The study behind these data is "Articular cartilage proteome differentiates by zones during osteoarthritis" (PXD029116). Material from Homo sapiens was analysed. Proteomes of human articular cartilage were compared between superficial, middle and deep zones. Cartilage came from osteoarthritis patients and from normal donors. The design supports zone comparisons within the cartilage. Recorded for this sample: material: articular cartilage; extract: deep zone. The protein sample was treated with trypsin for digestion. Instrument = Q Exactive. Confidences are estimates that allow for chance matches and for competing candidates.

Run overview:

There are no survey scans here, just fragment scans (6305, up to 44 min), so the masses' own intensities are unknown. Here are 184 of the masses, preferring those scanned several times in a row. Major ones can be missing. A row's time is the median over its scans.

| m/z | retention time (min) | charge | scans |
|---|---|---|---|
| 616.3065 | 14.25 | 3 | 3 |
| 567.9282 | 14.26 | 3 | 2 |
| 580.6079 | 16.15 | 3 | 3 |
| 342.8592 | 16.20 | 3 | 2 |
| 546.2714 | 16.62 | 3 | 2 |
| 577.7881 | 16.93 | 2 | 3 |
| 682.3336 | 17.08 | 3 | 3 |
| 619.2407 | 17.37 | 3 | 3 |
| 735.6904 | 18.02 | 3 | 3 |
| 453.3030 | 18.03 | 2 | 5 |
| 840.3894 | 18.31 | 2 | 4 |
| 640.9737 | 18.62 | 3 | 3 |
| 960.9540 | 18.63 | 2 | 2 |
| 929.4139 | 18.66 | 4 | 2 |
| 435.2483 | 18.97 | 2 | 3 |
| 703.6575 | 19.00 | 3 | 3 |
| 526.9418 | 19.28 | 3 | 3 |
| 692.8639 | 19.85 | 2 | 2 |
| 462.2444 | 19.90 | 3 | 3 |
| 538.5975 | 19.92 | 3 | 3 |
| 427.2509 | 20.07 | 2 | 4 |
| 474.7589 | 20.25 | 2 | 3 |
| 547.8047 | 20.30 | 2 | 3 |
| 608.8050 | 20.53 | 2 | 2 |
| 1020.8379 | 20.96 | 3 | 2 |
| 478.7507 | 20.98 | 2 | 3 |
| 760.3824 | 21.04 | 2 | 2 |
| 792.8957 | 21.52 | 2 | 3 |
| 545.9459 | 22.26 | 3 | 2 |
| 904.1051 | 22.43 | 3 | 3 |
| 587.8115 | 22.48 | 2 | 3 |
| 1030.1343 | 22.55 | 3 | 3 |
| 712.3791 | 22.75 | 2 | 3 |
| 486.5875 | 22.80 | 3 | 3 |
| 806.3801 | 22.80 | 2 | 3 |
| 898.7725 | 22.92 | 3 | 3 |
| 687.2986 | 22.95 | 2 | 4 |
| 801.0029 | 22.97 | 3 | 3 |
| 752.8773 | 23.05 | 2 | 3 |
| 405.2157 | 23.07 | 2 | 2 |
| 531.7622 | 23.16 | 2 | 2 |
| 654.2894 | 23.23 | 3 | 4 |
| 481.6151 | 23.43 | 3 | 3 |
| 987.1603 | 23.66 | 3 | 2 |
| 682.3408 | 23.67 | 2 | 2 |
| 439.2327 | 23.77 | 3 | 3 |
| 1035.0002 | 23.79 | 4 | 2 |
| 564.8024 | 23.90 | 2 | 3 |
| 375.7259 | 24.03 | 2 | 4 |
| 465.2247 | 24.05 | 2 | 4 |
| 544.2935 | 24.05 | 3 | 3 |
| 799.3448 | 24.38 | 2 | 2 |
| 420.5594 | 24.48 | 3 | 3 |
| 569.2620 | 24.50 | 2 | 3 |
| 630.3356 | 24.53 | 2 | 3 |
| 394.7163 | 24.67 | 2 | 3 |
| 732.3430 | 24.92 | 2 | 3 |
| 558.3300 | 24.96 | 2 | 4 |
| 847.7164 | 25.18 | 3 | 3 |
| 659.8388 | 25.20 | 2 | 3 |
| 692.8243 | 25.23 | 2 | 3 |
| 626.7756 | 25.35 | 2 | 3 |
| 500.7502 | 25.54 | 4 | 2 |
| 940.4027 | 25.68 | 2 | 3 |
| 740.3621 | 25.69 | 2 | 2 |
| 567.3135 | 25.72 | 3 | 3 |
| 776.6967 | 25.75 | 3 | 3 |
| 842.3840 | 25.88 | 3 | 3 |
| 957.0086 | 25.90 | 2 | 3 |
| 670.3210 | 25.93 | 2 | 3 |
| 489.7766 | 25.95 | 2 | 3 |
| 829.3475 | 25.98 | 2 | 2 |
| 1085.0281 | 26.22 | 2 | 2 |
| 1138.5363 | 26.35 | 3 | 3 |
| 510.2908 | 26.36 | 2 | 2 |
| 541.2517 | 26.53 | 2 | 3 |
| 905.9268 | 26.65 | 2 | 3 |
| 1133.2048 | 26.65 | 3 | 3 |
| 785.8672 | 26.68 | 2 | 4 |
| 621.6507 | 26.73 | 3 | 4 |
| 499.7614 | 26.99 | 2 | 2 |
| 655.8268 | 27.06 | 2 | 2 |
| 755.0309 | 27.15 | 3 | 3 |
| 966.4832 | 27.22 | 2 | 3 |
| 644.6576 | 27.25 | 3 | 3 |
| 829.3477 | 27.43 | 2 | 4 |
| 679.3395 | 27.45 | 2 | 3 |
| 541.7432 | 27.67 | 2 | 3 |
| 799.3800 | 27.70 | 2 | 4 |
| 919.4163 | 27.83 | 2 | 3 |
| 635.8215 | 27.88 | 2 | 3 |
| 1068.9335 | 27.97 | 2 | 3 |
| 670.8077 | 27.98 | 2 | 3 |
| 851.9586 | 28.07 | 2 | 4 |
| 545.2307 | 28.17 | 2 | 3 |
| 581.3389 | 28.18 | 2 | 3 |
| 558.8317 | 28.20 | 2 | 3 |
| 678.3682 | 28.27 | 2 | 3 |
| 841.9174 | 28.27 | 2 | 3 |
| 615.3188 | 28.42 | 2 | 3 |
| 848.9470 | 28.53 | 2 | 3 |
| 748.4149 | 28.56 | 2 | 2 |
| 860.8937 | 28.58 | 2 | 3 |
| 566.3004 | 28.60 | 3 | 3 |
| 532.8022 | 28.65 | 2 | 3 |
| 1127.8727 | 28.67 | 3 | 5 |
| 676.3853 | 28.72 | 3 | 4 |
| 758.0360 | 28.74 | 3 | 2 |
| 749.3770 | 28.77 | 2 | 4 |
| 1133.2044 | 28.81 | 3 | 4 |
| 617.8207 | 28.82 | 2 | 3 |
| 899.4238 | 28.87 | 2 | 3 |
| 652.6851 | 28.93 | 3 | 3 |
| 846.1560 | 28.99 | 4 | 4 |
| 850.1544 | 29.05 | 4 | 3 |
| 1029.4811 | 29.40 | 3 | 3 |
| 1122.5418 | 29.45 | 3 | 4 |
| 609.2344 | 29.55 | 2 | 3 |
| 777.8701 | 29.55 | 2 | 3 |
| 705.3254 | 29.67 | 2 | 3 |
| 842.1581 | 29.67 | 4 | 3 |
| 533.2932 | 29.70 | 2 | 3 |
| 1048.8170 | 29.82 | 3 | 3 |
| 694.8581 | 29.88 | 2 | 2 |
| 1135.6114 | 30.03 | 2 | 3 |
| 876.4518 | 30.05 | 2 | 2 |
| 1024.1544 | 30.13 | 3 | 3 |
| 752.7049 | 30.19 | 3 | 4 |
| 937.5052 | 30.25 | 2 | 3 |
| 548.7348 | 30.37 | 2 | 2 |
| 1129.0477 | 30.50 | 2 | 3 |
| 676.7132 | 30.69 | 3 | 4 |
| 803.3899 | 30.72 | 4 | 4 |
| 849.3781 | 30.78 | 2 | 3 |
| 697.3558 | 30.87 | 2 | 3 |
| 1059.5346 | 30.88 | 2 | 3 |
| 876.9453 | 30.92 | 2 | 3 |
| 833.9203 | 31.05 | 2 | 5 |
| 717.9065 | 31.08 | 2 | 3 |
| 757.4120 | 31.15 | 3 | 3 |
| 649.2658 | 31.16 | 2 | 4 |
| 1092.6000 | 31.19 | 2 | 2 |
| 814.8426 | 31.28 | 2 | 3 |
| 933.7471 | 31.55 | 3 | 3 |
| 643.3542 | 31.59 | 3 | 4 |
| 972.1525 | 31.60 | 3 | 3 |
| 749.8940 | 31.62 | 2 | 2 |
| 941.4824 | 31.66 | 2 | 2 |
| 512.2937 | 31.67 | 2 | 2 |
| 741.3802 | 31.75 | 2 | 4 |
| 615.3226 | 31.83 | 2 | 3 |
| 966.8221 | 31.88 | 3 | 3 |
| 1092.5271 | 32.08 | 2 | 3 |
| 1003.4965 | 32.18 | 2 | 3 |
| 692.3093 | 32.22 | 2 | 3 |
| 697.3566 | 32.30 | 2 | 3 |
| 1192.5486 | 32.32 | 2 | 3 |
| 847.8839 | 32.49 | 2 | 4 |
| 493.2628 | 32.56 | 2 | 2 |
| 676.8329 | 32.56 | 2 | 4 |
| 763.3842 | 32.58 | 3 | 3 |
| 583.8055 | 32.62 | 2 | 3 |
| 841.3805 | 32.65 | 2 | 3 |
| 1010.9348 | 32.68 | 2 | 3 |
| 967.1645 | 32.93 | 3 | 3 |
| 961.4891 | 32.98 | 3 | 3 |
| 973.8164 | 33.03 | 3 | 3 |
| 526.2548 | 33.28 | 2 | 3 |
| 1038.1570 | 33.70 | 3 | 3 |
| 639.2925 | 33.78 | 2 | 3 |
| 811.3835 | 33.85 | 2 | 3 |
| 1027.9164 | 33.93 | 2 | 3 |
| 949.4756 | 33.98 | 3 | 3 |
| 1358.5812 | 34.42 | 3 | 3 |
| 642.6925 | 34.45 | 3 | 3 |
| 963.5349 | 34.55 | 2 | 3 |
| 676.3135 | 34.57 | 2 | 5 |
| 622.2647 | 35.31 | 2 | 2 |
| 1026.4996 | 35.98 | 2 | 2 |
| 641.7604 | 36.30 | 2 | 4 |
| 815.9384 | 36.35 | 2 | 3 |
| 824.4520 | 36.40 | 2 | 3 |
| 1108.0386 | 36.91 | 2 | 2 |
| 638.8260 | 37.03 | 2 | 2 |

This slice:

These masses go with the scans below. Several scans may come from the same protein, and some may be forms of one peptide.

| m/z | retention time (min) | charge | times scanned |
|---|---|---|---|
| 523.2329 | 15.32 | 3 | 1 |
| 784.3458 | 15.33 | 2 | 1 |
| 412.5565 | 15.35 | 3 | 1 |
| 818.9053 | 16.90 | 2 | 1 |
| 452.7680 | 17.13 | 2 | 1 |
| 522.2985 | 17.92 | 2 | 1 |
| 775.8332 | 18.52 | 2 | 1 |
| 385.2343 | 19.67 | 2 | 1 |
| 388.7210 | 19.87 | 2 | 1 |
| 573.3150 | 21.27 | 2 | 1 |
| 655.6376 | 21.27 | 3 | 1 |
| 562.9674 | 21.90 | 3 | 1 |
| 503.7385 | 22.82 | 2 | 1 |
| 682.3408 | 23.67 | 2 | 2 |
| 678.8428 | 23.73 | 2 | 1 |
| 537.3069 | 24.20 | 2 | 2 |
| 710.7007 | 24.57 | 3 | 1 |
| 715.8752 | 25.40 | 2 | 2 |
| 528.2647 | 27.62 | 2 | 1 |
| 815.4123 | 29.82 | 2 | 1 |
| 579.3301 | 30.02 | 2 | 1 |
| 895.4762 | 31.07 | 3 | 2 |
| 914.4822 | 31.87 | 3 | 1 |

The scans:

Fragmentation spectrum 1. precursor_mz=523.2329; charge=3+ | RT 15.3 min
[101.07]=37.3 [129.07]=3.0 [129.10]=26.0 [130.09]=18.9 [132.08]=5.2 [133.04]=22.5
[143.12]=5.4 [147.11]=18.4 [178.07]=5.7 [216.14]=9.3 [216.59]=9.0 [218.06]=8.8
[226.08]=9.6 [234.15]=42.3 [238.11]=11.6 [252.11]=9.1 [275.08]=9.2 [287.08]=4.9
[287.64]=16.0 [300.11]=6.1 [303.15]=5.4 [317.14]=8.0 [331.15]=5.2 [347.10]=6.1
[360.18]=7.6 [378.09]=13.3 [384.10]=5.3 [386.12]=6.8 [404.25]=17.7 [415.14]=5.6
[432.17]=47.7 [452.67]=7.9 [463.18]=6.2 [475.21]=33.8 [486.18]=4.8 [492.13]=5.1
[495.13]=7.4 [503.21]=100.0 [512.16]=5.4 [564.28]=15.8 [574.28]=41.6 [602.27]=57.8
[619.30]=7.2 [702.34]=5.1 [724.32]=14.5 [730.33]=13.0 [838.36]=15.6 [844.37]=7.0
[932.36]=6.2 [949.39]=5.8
First choice: C(+57.02)RDAVQNC(+57.02)C(+57.02)GISK (99%)
Peaks accounted for:
101.07	imm Q
129.10	y1-H2O
130.09	y1-NH3
133.04	a1
147.11	y1
216.14	y2-H2O
216.59	b3^2
218.06	int C(+57.02)G
234.15	y2
252.11	b4^2
275.08	int NC(+57.02)
300.11	b2-NH3
317.14	b2
331.15	int C(+57.02)GI
378.09	int C(+57.02)C(+57.02)G
404.25	y4
415.14	b3-NH3
432.17	b3
475.21	a4
486.18	b4-NH3
492.13	int NC(+57.02)C(+57.02)G
503.21	b4
564.28	y5
574.28	a5
602.27	b5
702.34	a6
724.32	y6
730.33	b6
838.36	y7
844.37	b7
949.39	y8-NH3

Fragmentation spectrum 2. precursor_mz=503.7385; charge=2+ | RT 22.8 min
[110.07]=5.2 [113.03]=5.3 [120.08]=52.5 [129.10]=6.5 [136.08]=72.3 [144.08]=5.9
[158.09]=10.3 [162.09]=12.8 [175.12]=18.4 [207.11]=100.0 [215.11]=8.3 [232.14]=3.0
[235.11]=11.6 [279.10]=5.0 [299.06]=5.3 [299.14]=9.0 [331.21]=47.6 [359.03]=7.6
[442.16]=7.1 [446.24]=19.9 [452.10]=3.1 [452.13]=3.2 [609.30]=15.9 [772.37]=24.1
First choice: SFYYDVGR (99%)
Peaks accounted for:
120.08	imm F
136.08	imm Y
158.09	y1-NH3
175.12	y1
207.11	a2
215.11	y2-NH3
232.14	y2
235.11	b2
279.10	int YD
331.21	y3
442.16	int YYD
446.24	y4
609.30	y5
772.37	y6

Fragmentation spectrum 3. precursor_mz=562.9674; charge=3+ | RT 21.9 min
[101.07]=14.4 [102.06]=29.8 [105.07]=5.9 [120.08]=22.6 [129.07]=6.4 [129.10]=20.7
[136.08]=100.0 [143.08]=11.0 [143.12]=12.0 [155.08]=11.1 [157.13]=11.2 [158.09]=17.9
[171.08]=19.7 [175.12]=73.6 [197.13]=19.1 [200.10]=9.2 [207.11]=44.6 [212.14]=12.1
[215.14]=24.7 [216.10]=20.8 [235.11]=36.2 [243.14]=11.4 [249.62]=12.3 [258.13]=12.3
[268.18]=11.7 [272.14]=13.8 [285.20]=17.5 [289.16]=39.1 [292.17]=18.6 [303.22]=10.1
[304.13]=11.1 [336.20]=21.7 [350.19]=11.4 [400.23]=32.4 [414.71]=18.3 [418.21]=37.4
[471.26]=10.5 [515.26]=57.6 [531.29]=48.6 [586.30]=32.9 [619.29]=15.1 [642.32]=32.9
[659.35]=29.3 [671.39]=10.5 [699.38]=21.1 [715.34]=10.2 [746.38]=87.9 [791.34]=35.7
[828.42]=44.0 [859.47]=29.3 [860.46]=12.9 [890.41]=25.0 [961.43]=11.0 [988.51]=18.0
First choice: KRDN(+0.98)ALELSQLENR (98%)
Peaks accounted for:
101.07	imm Q
102.06	imm E
158.09	y1-NH3
175.12	y1
215.14	int LE-CO
216.10	int SQ
243.14	int LE
249.62	b4-NH3^2
258.13	b4^2
268.18	b2-NH3
272.14	y2-NH3
285.20	b2
289.16	y2
350.19	b6^2
400.23	b3
414.71	b7^2
418.21	y3
471.26	b8^2
515.26	b4
531.29	y4
586.30	b5
642.32	y5-NH3
659.35	y5
671.39	a6
699.38	b6
746.38	y6
828.42	b7
859.47	y7
988.51	y8

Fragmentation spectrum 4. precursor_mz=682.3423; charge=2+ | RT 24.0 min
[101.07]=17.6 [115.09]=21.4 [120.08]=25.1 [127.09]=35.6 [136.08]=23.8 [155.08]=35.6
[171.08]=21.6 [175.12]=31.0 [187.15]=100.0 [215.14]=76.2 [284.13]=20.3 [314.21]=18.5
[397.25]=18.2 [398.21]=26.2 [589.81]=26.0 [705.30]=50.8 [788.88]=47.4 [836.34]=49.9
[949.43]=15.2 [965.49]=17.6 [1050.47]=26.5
First choice: TLVTIMPQ(+0.98)GSC(+57.02)R (90%)
Peaks accounted for:
175.12	y1
187.15	a2
215.14	b2
284.13	int PQ(+0.98)G
314.21	b3
397.25	b4-H2O
705.30	y6
836.34	y7
949.43	y8
1050.47	y9

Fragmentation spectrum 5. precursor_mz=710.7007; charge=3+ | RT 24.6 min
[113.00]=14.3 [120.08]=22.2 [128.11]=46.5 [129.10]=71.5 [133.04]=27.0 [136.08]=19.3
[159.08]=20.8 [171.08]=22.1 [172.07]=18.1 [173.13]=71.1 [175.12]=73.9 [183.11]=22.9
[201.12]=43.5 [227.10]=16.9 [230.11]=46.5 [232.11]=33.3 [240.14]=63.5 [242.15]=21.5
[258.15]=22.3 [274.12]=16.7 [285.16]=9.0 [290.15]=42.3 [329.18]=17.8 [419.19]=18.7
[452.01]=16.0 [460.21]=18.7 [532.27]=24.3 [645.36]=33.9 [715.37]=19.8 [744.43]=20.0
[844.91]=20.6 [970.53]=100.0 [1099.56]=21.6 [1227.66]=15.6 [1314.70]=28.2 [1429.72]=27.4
First choice: VTGAIC(+57.02)VN(+0.98)SKEPEVLLEN(+0.98)R (99%)
Peaks accounted for:
133.04	imm C(cam)
159.08	int TG
173.13	a2
175.12	y1
183.11	b2-H2O
201.12	b2
227.10	int EP
230.11	int TGA
240.14	b3-H2O
242.15	int GAI
258.15	b3
274.12	int IC(+57.02)
290.15	y2
329.18	b4
419.19	y3
460.21	int N(+0.98)SKE
532.27	y4
645.36	y5
715.37	y12^2
744.43	y6
844.91	y14^2
970.53	y8
1099.56	y9
1227.66	y10
1314.70	y11
1429.72	y12

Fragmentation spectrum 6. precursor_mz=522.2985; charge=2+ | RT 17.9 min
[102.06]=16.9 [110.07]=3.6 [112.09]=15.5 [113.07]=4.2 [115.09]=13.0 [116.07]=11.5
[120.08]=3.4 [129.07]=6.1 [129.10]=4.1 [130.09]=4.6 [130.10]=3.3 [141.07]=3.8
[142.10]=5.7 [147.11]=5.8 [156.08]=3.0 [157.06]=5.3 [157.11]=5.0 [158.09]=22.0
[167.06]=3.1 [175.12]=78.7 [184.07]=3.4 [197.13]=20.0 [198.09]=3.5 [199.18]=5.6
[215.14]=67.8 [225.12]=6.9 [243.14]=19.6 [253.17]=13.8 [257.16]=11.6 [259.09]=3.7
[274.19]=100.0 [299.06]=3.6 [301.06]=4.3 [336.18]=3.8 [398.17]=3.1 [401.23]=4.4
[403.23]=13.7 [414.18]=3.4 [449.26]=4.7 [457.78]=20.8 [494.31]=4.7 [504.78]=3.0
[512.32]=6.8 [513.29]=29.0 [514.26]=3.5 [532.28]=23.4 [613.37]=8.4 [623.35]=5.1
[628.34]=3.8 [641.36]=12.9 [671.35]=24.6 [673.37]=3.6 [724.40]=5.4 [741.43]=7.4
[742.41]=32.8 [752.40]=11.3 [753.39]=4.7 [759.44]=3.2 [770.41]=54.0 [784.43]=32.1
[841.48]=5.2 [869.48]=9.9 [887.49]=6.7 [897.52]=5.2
First choice: RLELEQ(+0.98)VR (99%)
Peaks accounted for:
102.06	imm E
112.09	imm R-NH3
157.11	y1-H2O
158.09	y1-NH3
175.12	y1
215.14	int LE-CO
225.12	int LE-H2O
243.14	int LE
253.17	b2-NH3
257.16	y2-NH3
259.09	int EQ(+0.98)
274.19	y2
403.23	y3
494.31	b4-H2O
512.32	b4
513.29	p-H2O^2
514.26	y4-H2O
532.28	y4
613.37	a5
623.35	b5-H2O
641.36	b5
742.41	a6
752.40	b6-H2O
770.41	b6
841.48	a7
869.48	b7
887.49	y7

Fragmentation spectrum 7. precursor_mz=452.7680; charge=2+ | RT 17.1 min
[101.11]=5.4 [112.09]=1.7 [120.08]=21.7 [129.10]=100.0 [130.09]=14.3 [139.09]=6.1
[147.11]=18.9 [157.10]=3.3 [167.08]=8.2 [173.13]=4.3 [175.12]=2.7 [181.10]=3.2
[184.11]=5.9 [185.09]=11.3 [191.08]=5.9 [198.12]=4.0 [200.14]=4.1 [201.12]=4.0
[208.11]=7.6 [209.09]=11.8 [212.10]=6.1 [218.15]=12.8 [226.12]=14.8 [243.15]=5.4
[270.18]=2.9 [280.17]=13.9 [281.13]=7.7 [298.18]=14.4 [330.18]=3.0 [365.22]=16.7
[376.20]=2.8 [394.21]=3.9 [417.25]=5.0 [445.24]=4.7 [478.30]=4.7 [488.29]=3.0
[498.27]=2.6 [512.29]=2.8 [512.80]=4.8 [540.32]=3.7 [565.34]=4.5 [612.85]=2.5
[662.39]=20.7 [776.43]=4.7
First choice: KNPSIFAK (99%)
Peaks accounted for:
101.11	a1
120.08	imm F
129.10	y1-H2O
130.09	y1-NH3
147.11	y1
200.14	y2-H2O
201.12	y2-NH3
218.15	y2
226.12	b2-NH3
243.15	b2
280.17	int PSI-H2O
298.18	int PSI
365.22	y3
445.24	int PSIF
478.30	y4
540.32	b5
565.34	y5
662.39	y6
776.43	y7

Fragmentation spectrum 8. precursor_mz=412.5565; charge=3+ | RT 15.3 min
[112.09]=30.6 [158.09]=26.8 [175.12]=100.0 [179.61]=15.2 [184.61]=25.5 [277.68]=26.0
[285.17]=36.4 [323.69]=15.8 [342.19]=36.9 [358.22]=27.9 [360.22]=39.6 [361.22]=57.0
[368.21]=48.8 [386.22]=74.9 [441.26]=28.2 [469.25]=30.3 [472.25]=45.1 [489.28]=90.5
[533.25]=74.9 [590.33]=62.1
First choice: RQTM(+15.99)LTQSVR (99%)
Peaks accounted for:
112.09	imm R-NH3
158.09	y1-NH3
175.12	y1
184.61	b3-H2O^2
285.17	b2
358.22	a3
361.22	y3
368.21	b3-H2O
386.22	b3
469.25	b4-CH4SO
472.25	y4-NH3
489.28	y4
533.25	b4
590.33	y5

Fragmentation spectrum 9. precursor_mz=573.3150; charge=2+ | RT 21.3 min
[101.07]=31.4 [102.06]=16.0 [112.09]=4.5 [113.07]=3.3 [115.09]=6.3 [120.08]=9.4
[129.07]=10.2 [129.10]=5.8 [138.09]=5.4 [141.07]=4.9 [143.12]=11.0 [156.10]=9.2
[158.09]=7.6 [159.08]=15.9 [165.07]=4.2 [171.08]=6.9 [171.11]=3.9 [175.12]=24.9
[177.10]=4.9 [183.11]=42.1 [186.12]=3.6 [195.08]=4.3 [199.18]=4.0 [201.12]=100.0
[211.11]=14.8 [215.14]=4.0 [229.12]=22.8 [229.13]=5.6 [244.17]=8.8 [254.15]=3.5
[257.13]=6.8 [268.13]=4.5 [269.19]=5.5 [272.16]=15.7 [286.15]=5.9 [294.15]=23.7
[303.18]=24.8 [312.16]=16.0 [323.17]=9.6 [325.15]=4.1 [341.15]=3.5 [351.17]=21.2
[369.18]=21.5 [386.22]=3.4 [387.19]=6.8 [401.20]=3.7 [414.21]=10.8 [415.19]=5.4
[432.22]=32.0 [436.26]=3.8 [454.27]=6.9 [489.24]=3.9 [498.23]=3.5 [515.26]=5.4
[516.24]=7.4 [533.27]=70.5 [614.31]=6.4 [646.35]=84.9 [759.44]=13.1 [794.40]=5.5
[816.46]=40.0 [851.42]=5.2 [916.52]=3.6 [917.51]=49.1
First choice: EVTGIITQ(+0.98)GAR (99%)
Peaks accounted for:
101.07	int GA-CO
102.06	a1
112.09	imm R-NH3
129.07	int GA
141.07	int TG-H2O
143.12	int GI-CO
158.09	y1-NH3
159.08	int TG
171.11	int GI
175.12	y1
201.12	a2
211.11	b2-H2O
215.14	int IT
229.12	b2
229.13	y2-NH3
254.15	int TGI-H2O
272.16	int TGI
286.15	y3-NH3
303.18	y3
312.16	b3-H2O
369.18	b4-H2O
387.19	b4
401.20	int ITQ(+0.98)G
414.21	y4-H2O
415.19	y4-NH3
432.22	y4
515.26	y5-H2O
516.24	y5-NH3
533.27	y5
646.35	y6
759.44	y7
816.46	y8
917.51	y9

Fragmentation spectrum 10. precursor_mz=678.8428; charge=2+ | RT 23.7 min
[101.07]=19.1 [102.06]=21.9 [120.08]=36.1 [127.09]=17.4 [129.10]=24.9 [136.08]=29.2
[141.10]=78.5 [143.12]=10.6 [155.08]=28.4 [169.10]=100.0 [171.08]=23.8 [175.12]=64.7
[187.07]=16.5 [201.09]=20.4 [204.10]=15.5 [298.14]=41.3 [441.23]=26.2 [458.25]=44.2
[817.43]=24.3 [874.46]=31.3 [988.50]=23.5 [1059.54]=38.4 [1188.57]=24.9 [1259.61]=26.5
First choice: PAEANGPVYPWR (99%)
Peaks accounted for:
102.06	imm E
127.09	int GP-CO
136.08	imm Y
141.10	a2
155.08	int GP
169.10	b2
175.12	y1
201.09	int AE
298.14	b3
441.23	y3-NH3
458.25	y3
817.43	y6
874.46	y7
988.50	y8
1059.54	y9
1188.57	y10
1259.61	y11

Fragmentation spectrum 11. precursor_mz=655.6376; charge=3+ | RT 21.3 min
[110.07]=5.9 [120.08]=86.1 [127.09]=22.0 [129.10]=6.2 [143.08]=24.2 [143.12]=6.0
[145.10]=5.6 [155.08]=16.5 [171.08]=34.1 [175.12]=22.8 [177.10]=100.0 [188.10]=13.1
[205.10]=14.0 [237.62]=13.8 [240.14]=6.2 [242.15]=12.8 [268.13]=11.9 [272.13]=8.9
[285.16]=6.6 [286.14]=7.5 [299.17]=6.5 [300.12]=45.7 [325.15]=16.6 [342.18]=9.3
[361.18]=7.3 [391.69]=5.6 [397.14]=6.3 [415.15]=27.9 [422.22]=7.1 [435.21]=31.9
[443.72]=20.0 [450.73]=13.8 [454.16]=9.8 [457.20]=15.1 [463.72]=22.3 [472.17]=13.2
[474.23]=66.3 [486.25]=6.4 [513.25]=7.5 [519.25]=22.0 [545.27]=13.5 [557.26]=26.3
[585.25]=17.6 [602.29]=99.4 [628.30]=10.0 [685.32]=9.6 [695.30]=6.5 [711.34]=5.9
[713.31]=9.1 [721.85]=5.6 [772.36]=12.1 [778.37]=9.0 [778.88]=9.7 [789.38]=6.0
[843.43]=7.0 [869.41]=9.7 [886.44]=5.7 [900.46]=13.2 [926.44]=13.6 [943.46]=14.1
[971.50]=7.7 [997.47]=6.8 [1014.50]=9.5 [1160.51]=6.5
First choice: no reliable match

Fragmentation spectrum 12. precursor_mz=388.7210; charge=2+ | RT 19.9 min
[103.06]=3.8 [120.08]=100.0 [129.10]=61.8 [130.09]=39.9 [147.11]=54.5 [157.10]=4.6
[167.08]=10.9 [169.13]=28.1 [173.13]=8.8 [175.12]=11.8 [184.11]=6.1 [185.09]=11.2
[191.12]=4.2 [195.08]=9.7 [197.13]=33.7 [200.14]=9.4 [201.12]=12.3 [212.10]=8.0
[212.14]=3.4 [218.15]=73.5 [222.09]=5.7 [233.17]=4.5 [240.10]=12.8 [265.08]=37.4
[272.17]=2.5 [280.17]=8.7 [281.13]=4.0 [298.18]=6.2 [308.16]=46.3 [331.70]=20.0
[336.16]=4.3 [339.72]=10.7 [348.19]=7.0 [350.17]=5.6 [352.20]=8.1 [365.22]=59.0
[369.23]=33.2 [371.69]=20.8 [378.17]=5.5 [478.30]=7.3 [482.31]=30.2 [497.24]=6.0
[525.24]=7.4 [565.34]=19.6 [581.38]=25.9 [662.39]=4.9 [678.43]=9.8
Against scan 7, the neutral mass is about 128.09 Da lighter. Recurring here: that scan's y1, y2, y3, y4, y5 and y6.
First choice: NPSIFAK (99%)
Peaks accounted for:
120.08	imm F
129.10	y1-H2O
130.09	y1-NH3
147.11	y1
157.10	int PS-CO
167.08	int PS-H2O
184.11	a2
185.09	int PS
195.08	b2-NH3
200.14	y2-H2O
201.12	y2-NH3
212.10	b2
218.15	y2
280.17	int PSI-H2O
281.13	b3-H2O
298.18	int PSI
331.70	y6^2
348.19	y3-NH3
365.22	y3
478.30	y4
565.34	y5
662.39	y6

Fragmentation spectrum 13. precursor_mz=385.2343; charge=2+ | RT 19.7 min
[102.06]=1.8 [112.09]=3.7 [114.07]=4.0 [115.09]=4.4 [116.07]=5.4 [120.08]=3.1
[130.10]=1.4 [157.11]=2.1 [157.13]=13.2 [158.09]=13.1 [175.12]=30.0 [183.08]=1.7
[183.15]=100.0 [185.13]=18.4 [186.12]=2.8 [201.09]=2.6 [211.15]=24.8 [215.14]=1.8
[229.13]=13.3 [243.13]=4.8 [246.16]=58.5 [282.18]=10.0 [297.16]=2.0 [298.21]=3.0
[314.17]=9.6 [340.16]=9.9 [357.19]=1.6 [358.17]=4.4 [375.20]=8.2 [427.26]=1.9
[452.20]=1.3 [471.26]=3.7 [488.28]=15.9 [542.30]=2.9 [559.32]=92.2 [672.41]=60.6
First choice: PLALEAR (99%)
Peaks accounted for:
102.06	imm E
112.09	imm R-NH3
157.11	y1-H2O
157.13	int LA-CO
158.09	y1-NH3
175.12	y1
183.08	int EA-H2O
183.15	a2
185.13	int LA
201.09	int EA
211.15	b2
215.14	int LE-CO
229.13	y2-NH3
243.13	int LE
246.16	y2
282.18	b3
298.21	int LAL
314.17	int ALE
357.19	y3-H2O
358.17	y3-NH3
375.20	y3
427.26	int LALE
471.26	y4-NH3
488.28	y4
542.30	y5-NH3
559.32	y5
672.41	y6

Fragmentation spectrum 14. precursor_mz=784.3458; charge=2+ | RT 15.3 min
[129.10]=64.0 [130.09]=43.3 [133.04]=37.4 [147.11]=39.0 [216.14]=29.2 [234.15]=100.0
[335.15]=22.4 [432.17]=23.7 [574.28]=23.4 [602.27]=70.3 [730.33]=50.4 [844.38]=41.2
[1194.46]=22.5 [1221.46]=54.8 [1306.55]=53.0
Same neutral mass as scan 1, in a different charge state and at about the same time. Shared peaks include that scan's b3, b5, b6, b7, y1 and y2.
First choice: C(+57.02)RDAVQNC(+57.02)C(+57.02)GISK (99%)
Peaks accounted for:
129.10	y1-H2O
130.09	y1-NH3
133.04	a1
147.11	y1
216.14	y2-H2O
234.15	y2
432.17	b3
574.28	a5
602.27	b5
730.33	b6
844.38	b7
1221.46	b10

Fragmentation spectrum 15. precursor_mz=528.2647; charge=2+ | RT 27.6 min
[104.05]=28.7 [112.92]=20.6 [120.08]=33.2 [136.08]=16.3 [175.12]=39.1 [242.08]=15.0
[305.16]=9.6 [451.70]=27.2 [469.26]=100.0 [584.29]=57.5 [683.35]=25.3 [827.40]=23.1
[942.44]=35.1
First choice: LDGSVN(+0.98)FFR (99%)
Peaks accounted for:
120.08	imm F
175.12	y1
305.16	y2-NH3
469.26	y3
584.29	y4
683.35	y5
827.40	y7
942.44	y8

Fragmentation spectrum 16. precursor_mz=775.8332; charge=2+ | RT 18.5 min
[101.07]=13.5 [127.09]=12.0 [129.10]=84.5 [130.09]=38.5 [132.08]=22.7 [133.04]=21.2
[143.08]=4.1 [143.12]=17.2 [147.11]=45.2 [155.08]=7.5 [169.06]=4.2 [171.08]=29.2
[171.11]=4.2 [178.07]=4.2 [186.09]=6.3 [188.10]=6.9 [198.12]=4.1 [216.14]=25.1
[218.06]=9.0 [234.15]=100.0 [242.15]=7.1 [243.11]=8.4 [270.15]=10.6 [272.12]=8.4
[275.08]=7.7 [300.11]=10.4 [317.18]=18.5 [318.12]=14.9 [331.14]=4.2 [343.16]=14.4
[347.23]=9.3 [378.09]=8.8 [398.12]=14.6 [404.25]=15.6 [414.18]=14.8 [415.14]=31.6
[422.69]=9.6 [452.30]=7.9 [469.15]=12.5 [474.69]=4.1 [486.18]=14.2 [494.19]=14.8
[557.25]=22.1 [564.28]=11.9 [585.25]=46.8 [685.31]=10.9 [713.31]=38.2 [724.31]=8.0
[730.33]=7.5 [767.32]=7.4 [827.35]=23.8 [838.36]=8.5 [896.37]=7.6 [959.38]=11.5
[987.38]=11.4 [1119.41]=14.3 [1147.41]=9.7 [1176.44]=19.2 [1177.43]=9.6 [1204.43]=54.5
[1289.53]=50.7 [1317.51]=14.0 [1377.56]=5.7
Compared with scan 1, the neutral mass is about 17.03 Da lighter. Recurring here: scan 1's y1, y2, y4, y5, y6 and y7. Moved by the same mass: that scan's b2 to 300.11, b3 to 415.14, b4 to 486.18, b5 to 585.25, b6 to 713.31.
First choice: C(+39.99)RDAVQNC(+57.02)C(+57.02)GISK (75%); alternatively another sequence or form (25%)
Peaks accounted for:
101.07	imm Q
129.10	y1-H2O
130.09	y1-NH3
133.04	imm C(cam)
143.12	int AV-CO
147.11	y1
171.11	int AV
216.14	y2-H2O
218.06	int C(+57.02)G
234.15	y2
243.11	int QN
272.12	a2
275.08	int NC(+57.02)
300.11	b2
331.14	int C(+57.02)GI
347.23	y3
378.09	int C(+57.02)C(+57.02)G
398.12	b3-NH3
404.25	y4
414.18	b7^2
415.14	b3
469.15	b4-NH3
486.18	b4
494.19	b8^2
557.25	a5
564.28	y5
585.25	b5
685.31	a6
713.31	b6
724.31	y6
767.32	p-NH3^2
827.35	b7
838.36	y7
959.38	a8
987.38	b8
1119.41	a9
1147.41	b9
1176.44	a10
1204.43	b10
1289.53	a11
1317.51	b11

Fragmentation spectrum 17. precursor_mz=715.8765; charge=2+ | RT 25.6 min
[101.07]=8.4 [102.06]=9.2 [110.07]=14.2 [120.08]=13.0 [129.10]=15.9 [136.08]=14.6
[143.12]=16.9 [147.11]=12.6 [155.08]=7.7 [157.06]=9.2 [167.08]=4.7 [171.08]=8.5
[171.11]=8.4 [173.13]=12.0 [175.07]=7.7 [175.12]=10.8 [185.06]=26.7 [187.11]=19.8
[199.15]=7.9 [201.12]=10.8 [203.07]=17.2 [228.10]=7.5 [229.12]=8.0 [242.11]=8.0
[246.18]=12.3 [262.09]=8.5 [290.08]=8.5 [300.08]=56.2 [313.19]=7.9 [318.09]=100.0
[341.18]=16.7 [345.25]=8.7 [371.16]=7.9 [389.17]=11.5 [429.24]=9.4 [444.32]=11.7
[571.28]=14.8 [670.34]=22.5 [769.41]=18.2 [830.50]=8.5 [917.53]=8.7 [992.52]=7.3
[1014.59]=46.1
First choice: DSDVPSGVTEVVVK (99%)
Peaks accounted for:
102.06	imm E
129.10	y1-H2O
147.11	y1
173.13	int VT-CO
175.07	a2
185.06	b2-H2O
199.15	int VV
201.12	int VT
203.07	b2
229.12	int EV
242.11	int PSG
246.18	y2
300.08	b3-H2O
318.09	b3
341.18	int VPSG
345.25	y3
429.24	int VTEV
444.32	y4
571.28	int PSGVTE
830.50	y8
917.53	y9
1014.59	y10

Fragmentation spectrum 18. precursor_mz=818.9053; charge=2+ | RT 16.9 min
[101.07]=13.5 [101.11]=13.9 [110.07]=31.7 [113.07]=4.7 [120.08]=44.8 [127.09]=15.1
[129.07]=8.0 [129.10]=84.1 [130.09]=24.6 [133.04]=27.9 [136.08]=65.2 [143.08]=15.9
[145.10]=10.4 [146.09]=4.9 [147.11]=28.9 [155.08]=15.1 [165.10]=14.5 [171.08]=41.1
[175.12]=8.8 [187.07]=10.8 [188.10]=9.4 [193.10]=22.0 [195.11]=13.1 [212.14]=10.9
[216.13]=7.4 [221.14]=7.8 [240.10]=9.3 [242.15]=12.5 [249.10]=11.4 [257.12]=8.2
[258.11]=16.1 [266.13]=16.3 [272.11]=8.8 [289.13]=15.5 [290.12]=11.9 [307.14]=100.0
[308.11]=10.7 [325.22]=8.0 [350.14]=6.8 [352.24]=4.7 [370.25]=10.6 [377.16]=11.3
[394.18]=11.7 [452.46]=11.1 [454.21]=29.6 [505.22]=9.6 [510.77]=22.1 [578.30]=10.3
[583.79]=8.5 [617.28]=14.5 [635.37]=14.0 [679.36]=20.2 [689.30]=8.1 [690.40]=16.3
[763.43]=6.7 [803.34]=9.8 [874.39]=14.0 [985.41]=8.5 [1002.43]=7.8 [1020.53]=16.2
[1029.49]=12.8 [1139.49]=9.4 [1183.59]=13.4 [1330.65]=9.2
First choice: KLQQHQAGEYFC(+57.02)K (99%)
Peaks accounted for:
101.07	imm Q
101.11	a1
110.07	imm H
120.08	imm F
129.07	int AG
129.10	y1-H2O
130.09	y1-NH3
133.04	imm C(cam)
136.08	imm Y
147.11	y1
187.07	int GE
240.10	int AGE-H2O
242.15	int LQ
257.12	int QQ
258.11	int AGE
266.13	int QH
289.13	y2-H2O
290.12	y2-NH3
307.14	y2
308.11	int FC(+57.02)
350.14	int GEY
352.24	b3-H2O
370.25	b3
394.18	int QQH
454.21	y3
510.77	b9^2
583.79	b10-NH3^2
617.28	y4
635.37	b5
689.30	y11-H2O^2
763.43	b6
803.34	y6
874.39	y7
985.41	y8-NH3
1002.43	y8
1020.53	b9
1139.49	y9
1183.59	b10

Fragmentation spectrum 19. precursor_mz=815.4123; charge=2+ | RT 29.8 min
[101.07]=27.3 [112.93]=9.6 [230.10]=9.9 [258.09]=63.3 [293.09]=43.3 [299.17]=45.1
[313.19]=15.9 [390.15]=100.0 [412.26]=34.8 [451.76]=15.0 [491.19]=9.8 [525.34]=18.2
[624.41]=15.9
First choice: VAQLIVIASDETPC(+57.02)N (99%)
Peaks accounted for:
101.07	imm Q
230.10	int PC(+57.02)-CO
258.09	int PC(+57.02)
293.09	y2
299.17	b3
313.19	int AQL
390.15	y3
412.26	b4
491.19	y4
525.34	b5
624.41	b6

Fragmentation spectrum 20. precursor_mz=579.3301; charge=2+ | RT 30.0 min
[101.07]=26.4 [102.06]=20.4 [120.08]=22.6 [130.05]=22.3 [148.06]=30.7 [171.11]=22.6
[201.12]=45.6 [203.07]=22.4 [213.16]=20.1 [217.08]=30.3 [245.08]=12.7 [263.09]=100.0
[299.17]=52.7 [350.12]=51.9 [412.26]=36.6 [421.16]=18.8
First choice: VAQLIVIASDE (99%)
Peaks accounted for:
101.07	imm Q
102.06	imm E
130.05	y1-H2O
148.06	y1
171.11	b2
203.07	int SD
213.16	int IV
245.08	y2-H2O
263.09	y2
299.17	b3
350.12	y3
412.26	b4
421.16	y4

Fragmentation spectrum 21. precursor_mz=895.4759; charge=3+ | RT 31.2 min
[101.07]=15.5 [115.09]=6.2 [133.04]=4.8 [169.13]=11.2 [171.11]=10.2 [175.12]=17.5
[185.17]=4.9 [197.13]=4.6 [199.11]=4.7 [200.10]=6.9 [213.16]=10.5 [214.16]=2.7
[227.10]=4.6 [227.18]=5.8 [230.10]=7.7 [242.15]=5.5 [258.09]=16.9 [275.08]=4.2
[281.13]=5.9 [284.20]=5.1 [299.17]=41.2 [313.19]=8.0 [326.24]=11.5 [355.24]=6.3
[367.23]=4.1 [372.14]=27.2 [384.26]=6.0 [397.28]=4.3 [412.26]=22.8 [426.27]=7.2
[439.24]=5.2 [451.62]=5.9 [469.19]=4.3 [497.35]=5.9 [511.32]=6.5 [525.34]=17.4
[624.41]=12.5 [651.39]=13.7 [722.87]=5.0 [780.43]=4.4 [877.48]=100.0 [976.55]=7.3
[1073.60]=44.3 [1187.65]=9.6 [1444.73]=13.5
Relative to scan 19, this peptide measures about 1054.60 Da heavier. Shared peaks include scan 19's b3, b4, b5 and b6. Shifted by that mass: scan 19's y3 to 1444.73 (y12 here).
First choice: VAQLIVIASDETPC(+57.02)NPVPESYLIR (99%)
Peaks accounted for:
101.07	imm Q
133.04	imm C(cam)
169.13	int PV-CO
171.11	b2
175.12	y1
185.17	int IV-CO
197.13	int PV
199.11	int TP
200.10	int AQ
213.16	int IV
214.16	int QL-CO
227.10	int PE
227.18	int LI
230.10	int PC(+57.02)-CO
242.15	int QL
258.09	int PC(+57.02)
275.08	int C(+57.02)N
284.20	int VIA
299.17	b3
313.19	int AQL
326.24	int LIV
355.24	int QLI
372.14	int PC(+57.02)N
384.26	y3-NH3
397.28	int IVIA
412.26	b4
426.27	int AQLI
439.24	y7^2
469.19	int PC(+57.02)NP
497.35	a5
525.34	b5
624.41	b6
651.39	y5
722.87	y12^2
780.43	y6
877.48	y7
976.55	y8
1073.60	y9
1187.65	y10
1444.73	y12

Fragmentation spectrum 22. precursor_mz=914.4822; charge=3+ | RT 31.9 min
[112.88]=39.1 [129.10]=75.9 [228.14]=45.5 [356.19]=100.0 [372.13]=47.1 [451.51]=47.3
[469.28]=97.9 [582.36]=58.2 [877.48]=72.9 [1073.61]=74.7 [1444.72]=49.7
First choice: (+57.02)-VAQLIVIASDETPC(+57.02)NPVPESYLIR (40%); alternatively another sequence or form (60%)
Peaks accounted for:
129.10	a1
228.14	b2
356.19	b3
372.13	int PC(+57.02)N
469.28	b4
582.36	b5
877.48	y7
1073.61	y9
1444.72	y12

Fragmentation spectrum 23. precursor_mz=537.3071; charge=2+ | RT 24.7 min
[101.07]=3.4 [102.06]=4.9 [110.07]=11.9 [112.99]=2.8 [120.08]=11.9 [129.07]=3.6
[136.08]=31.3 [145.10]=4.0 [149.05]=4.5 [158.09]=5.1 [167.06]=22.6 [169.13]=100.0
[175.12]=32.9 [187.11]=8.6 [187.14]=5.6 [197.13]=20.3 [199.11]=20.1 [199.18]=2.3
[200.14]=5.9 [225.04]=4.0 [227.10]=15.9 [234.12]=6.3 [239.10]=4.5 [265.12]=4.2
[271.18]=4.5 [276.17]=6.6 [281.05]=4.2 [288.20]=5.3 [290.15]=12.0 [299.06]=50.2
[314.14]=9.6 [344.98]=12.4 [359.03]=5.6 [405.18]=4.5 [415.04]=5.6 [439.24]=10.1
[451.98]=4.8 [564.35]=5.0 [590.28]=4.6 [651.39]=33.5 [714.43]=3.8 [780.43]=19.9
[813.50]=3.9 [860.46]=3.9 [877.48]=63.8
Against scan 21, this peptide measures about 1610.81 Da lighter. Recurring here: that scan's y1, y5, y6, y7 and y7^2.
First choice: PVPESYLIR (99%)
Peaks accounted for:
102.06	imm E
136.08	imm Y
158.09	y1-NH3
169.13	a2
175.12	y1
197.13	b2
199.11	int PE-CO
227.10	int PE
271.18	y2-NH3
288.20	y2
314.14	int PES
439.24	y7^2
564.35	y4
590.28	int PESYL
651.39	y5
780.43	y6
860.46	y7-NH3
877.48	y7

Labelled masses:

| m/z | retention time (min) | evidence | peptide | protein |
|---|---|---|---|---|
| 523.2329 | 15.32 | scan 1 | C(+57.02)RDAVQNC(+57.02)C(+57.02)GISK | CILP |
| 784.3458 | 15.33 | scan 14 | C(+57.02)RDAVQNC(+57.02)C(+57.02)GISK | CILP |
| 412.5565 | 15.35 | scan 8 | RQTM(+15.99)LTQSVR | CILP |
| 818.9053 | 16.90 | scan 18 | KLQQHQAGEYFC(+57.02)K | CILP |
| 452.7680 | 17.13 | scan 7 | KNPSIFAK | CILP |
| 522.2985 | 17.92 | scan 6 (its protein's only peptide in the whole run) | RLELEQ(+0.98)VR | RIN1 (rests on one peptide) |
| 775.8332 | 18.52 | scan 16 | C(+39.99)RDAVQNC(+57.02)C(+57.02)GISK (uncertain) | CILP, if the peptide is right |
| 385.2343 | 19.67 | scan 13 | PLALEAR | CILP2 |
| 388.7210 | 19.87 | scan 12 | NPSIFAK | CILP |
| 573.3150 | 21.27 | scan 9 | EVTGIITQ(+0.98)GAR | MFGE8 |
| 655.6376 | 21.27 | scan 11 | unlabelled | - |
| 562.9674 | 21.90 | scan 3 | KRDN(+0.98)ALELSQLENR | ANGPTL2 |
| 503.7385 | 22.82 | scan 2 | SFYYDVGR | CILP |
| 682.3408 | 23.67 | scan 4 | TLVTIMPQ(+0.98)GSC(+57.02)R | CILP2 |
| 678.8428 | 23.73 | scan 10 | PAEANGPVYPWR | CILP2 |
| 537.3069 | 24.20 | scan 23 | PVPESYLIR | CILP |
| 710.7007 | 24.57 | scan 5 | VTGAIC(+57.02)VN(+0.98)SKEPEVLLEN(+0.98)R | ANGPTL2 |
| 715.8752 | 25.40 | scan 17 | DSDVPSGVTEVVVK | CLU |
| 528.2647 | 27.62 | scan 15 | LDGSVN(+0.98)FFR | ANGPTL2 |
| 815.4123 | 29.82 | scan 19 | VAQLIVIASDETPC(+57.02)N | CILP |
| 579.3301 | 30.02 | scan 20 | VAQLIVIASDE | CILP |
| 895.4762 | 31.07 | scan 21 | VAQLIVIASDETPC(+57.02)NPVPESYLIR | CILP |
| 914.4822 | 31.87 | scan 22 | (+57.02)-VAQLIVIASDETPC(+57.02)NPVPESYLIR (only a guess) | CILP, if the peptide is right |

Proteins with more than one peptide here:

- Scans 1, 2, 7, 8, 12, 14, 18, 19, 20, 21 and 23: 10 peptides of Cartilage intermediate layer protein 1 (CILP, O75339). These scans cover residues 22-31, 38-45, 365-377, 389-412, 424-431 and 447-459 of its 1184 residues. Scans 16 and 22 may belong here too.
- Scans 3, 5 and 15: 3 peptides of Angiopoietin-related protein 2 (ANGPTL2, Q9UKU9). These scans cover residues 65-83, 148-161 and 323-331 of its 493 residues.
- Scans 4, 10 and 13: 3 peptides of Cartilage intermediate layer protein 2 (CILP2, Q8IUL8). These scans cover residues 93-99, 871-882 and 1008-1019 of its 1156 residues.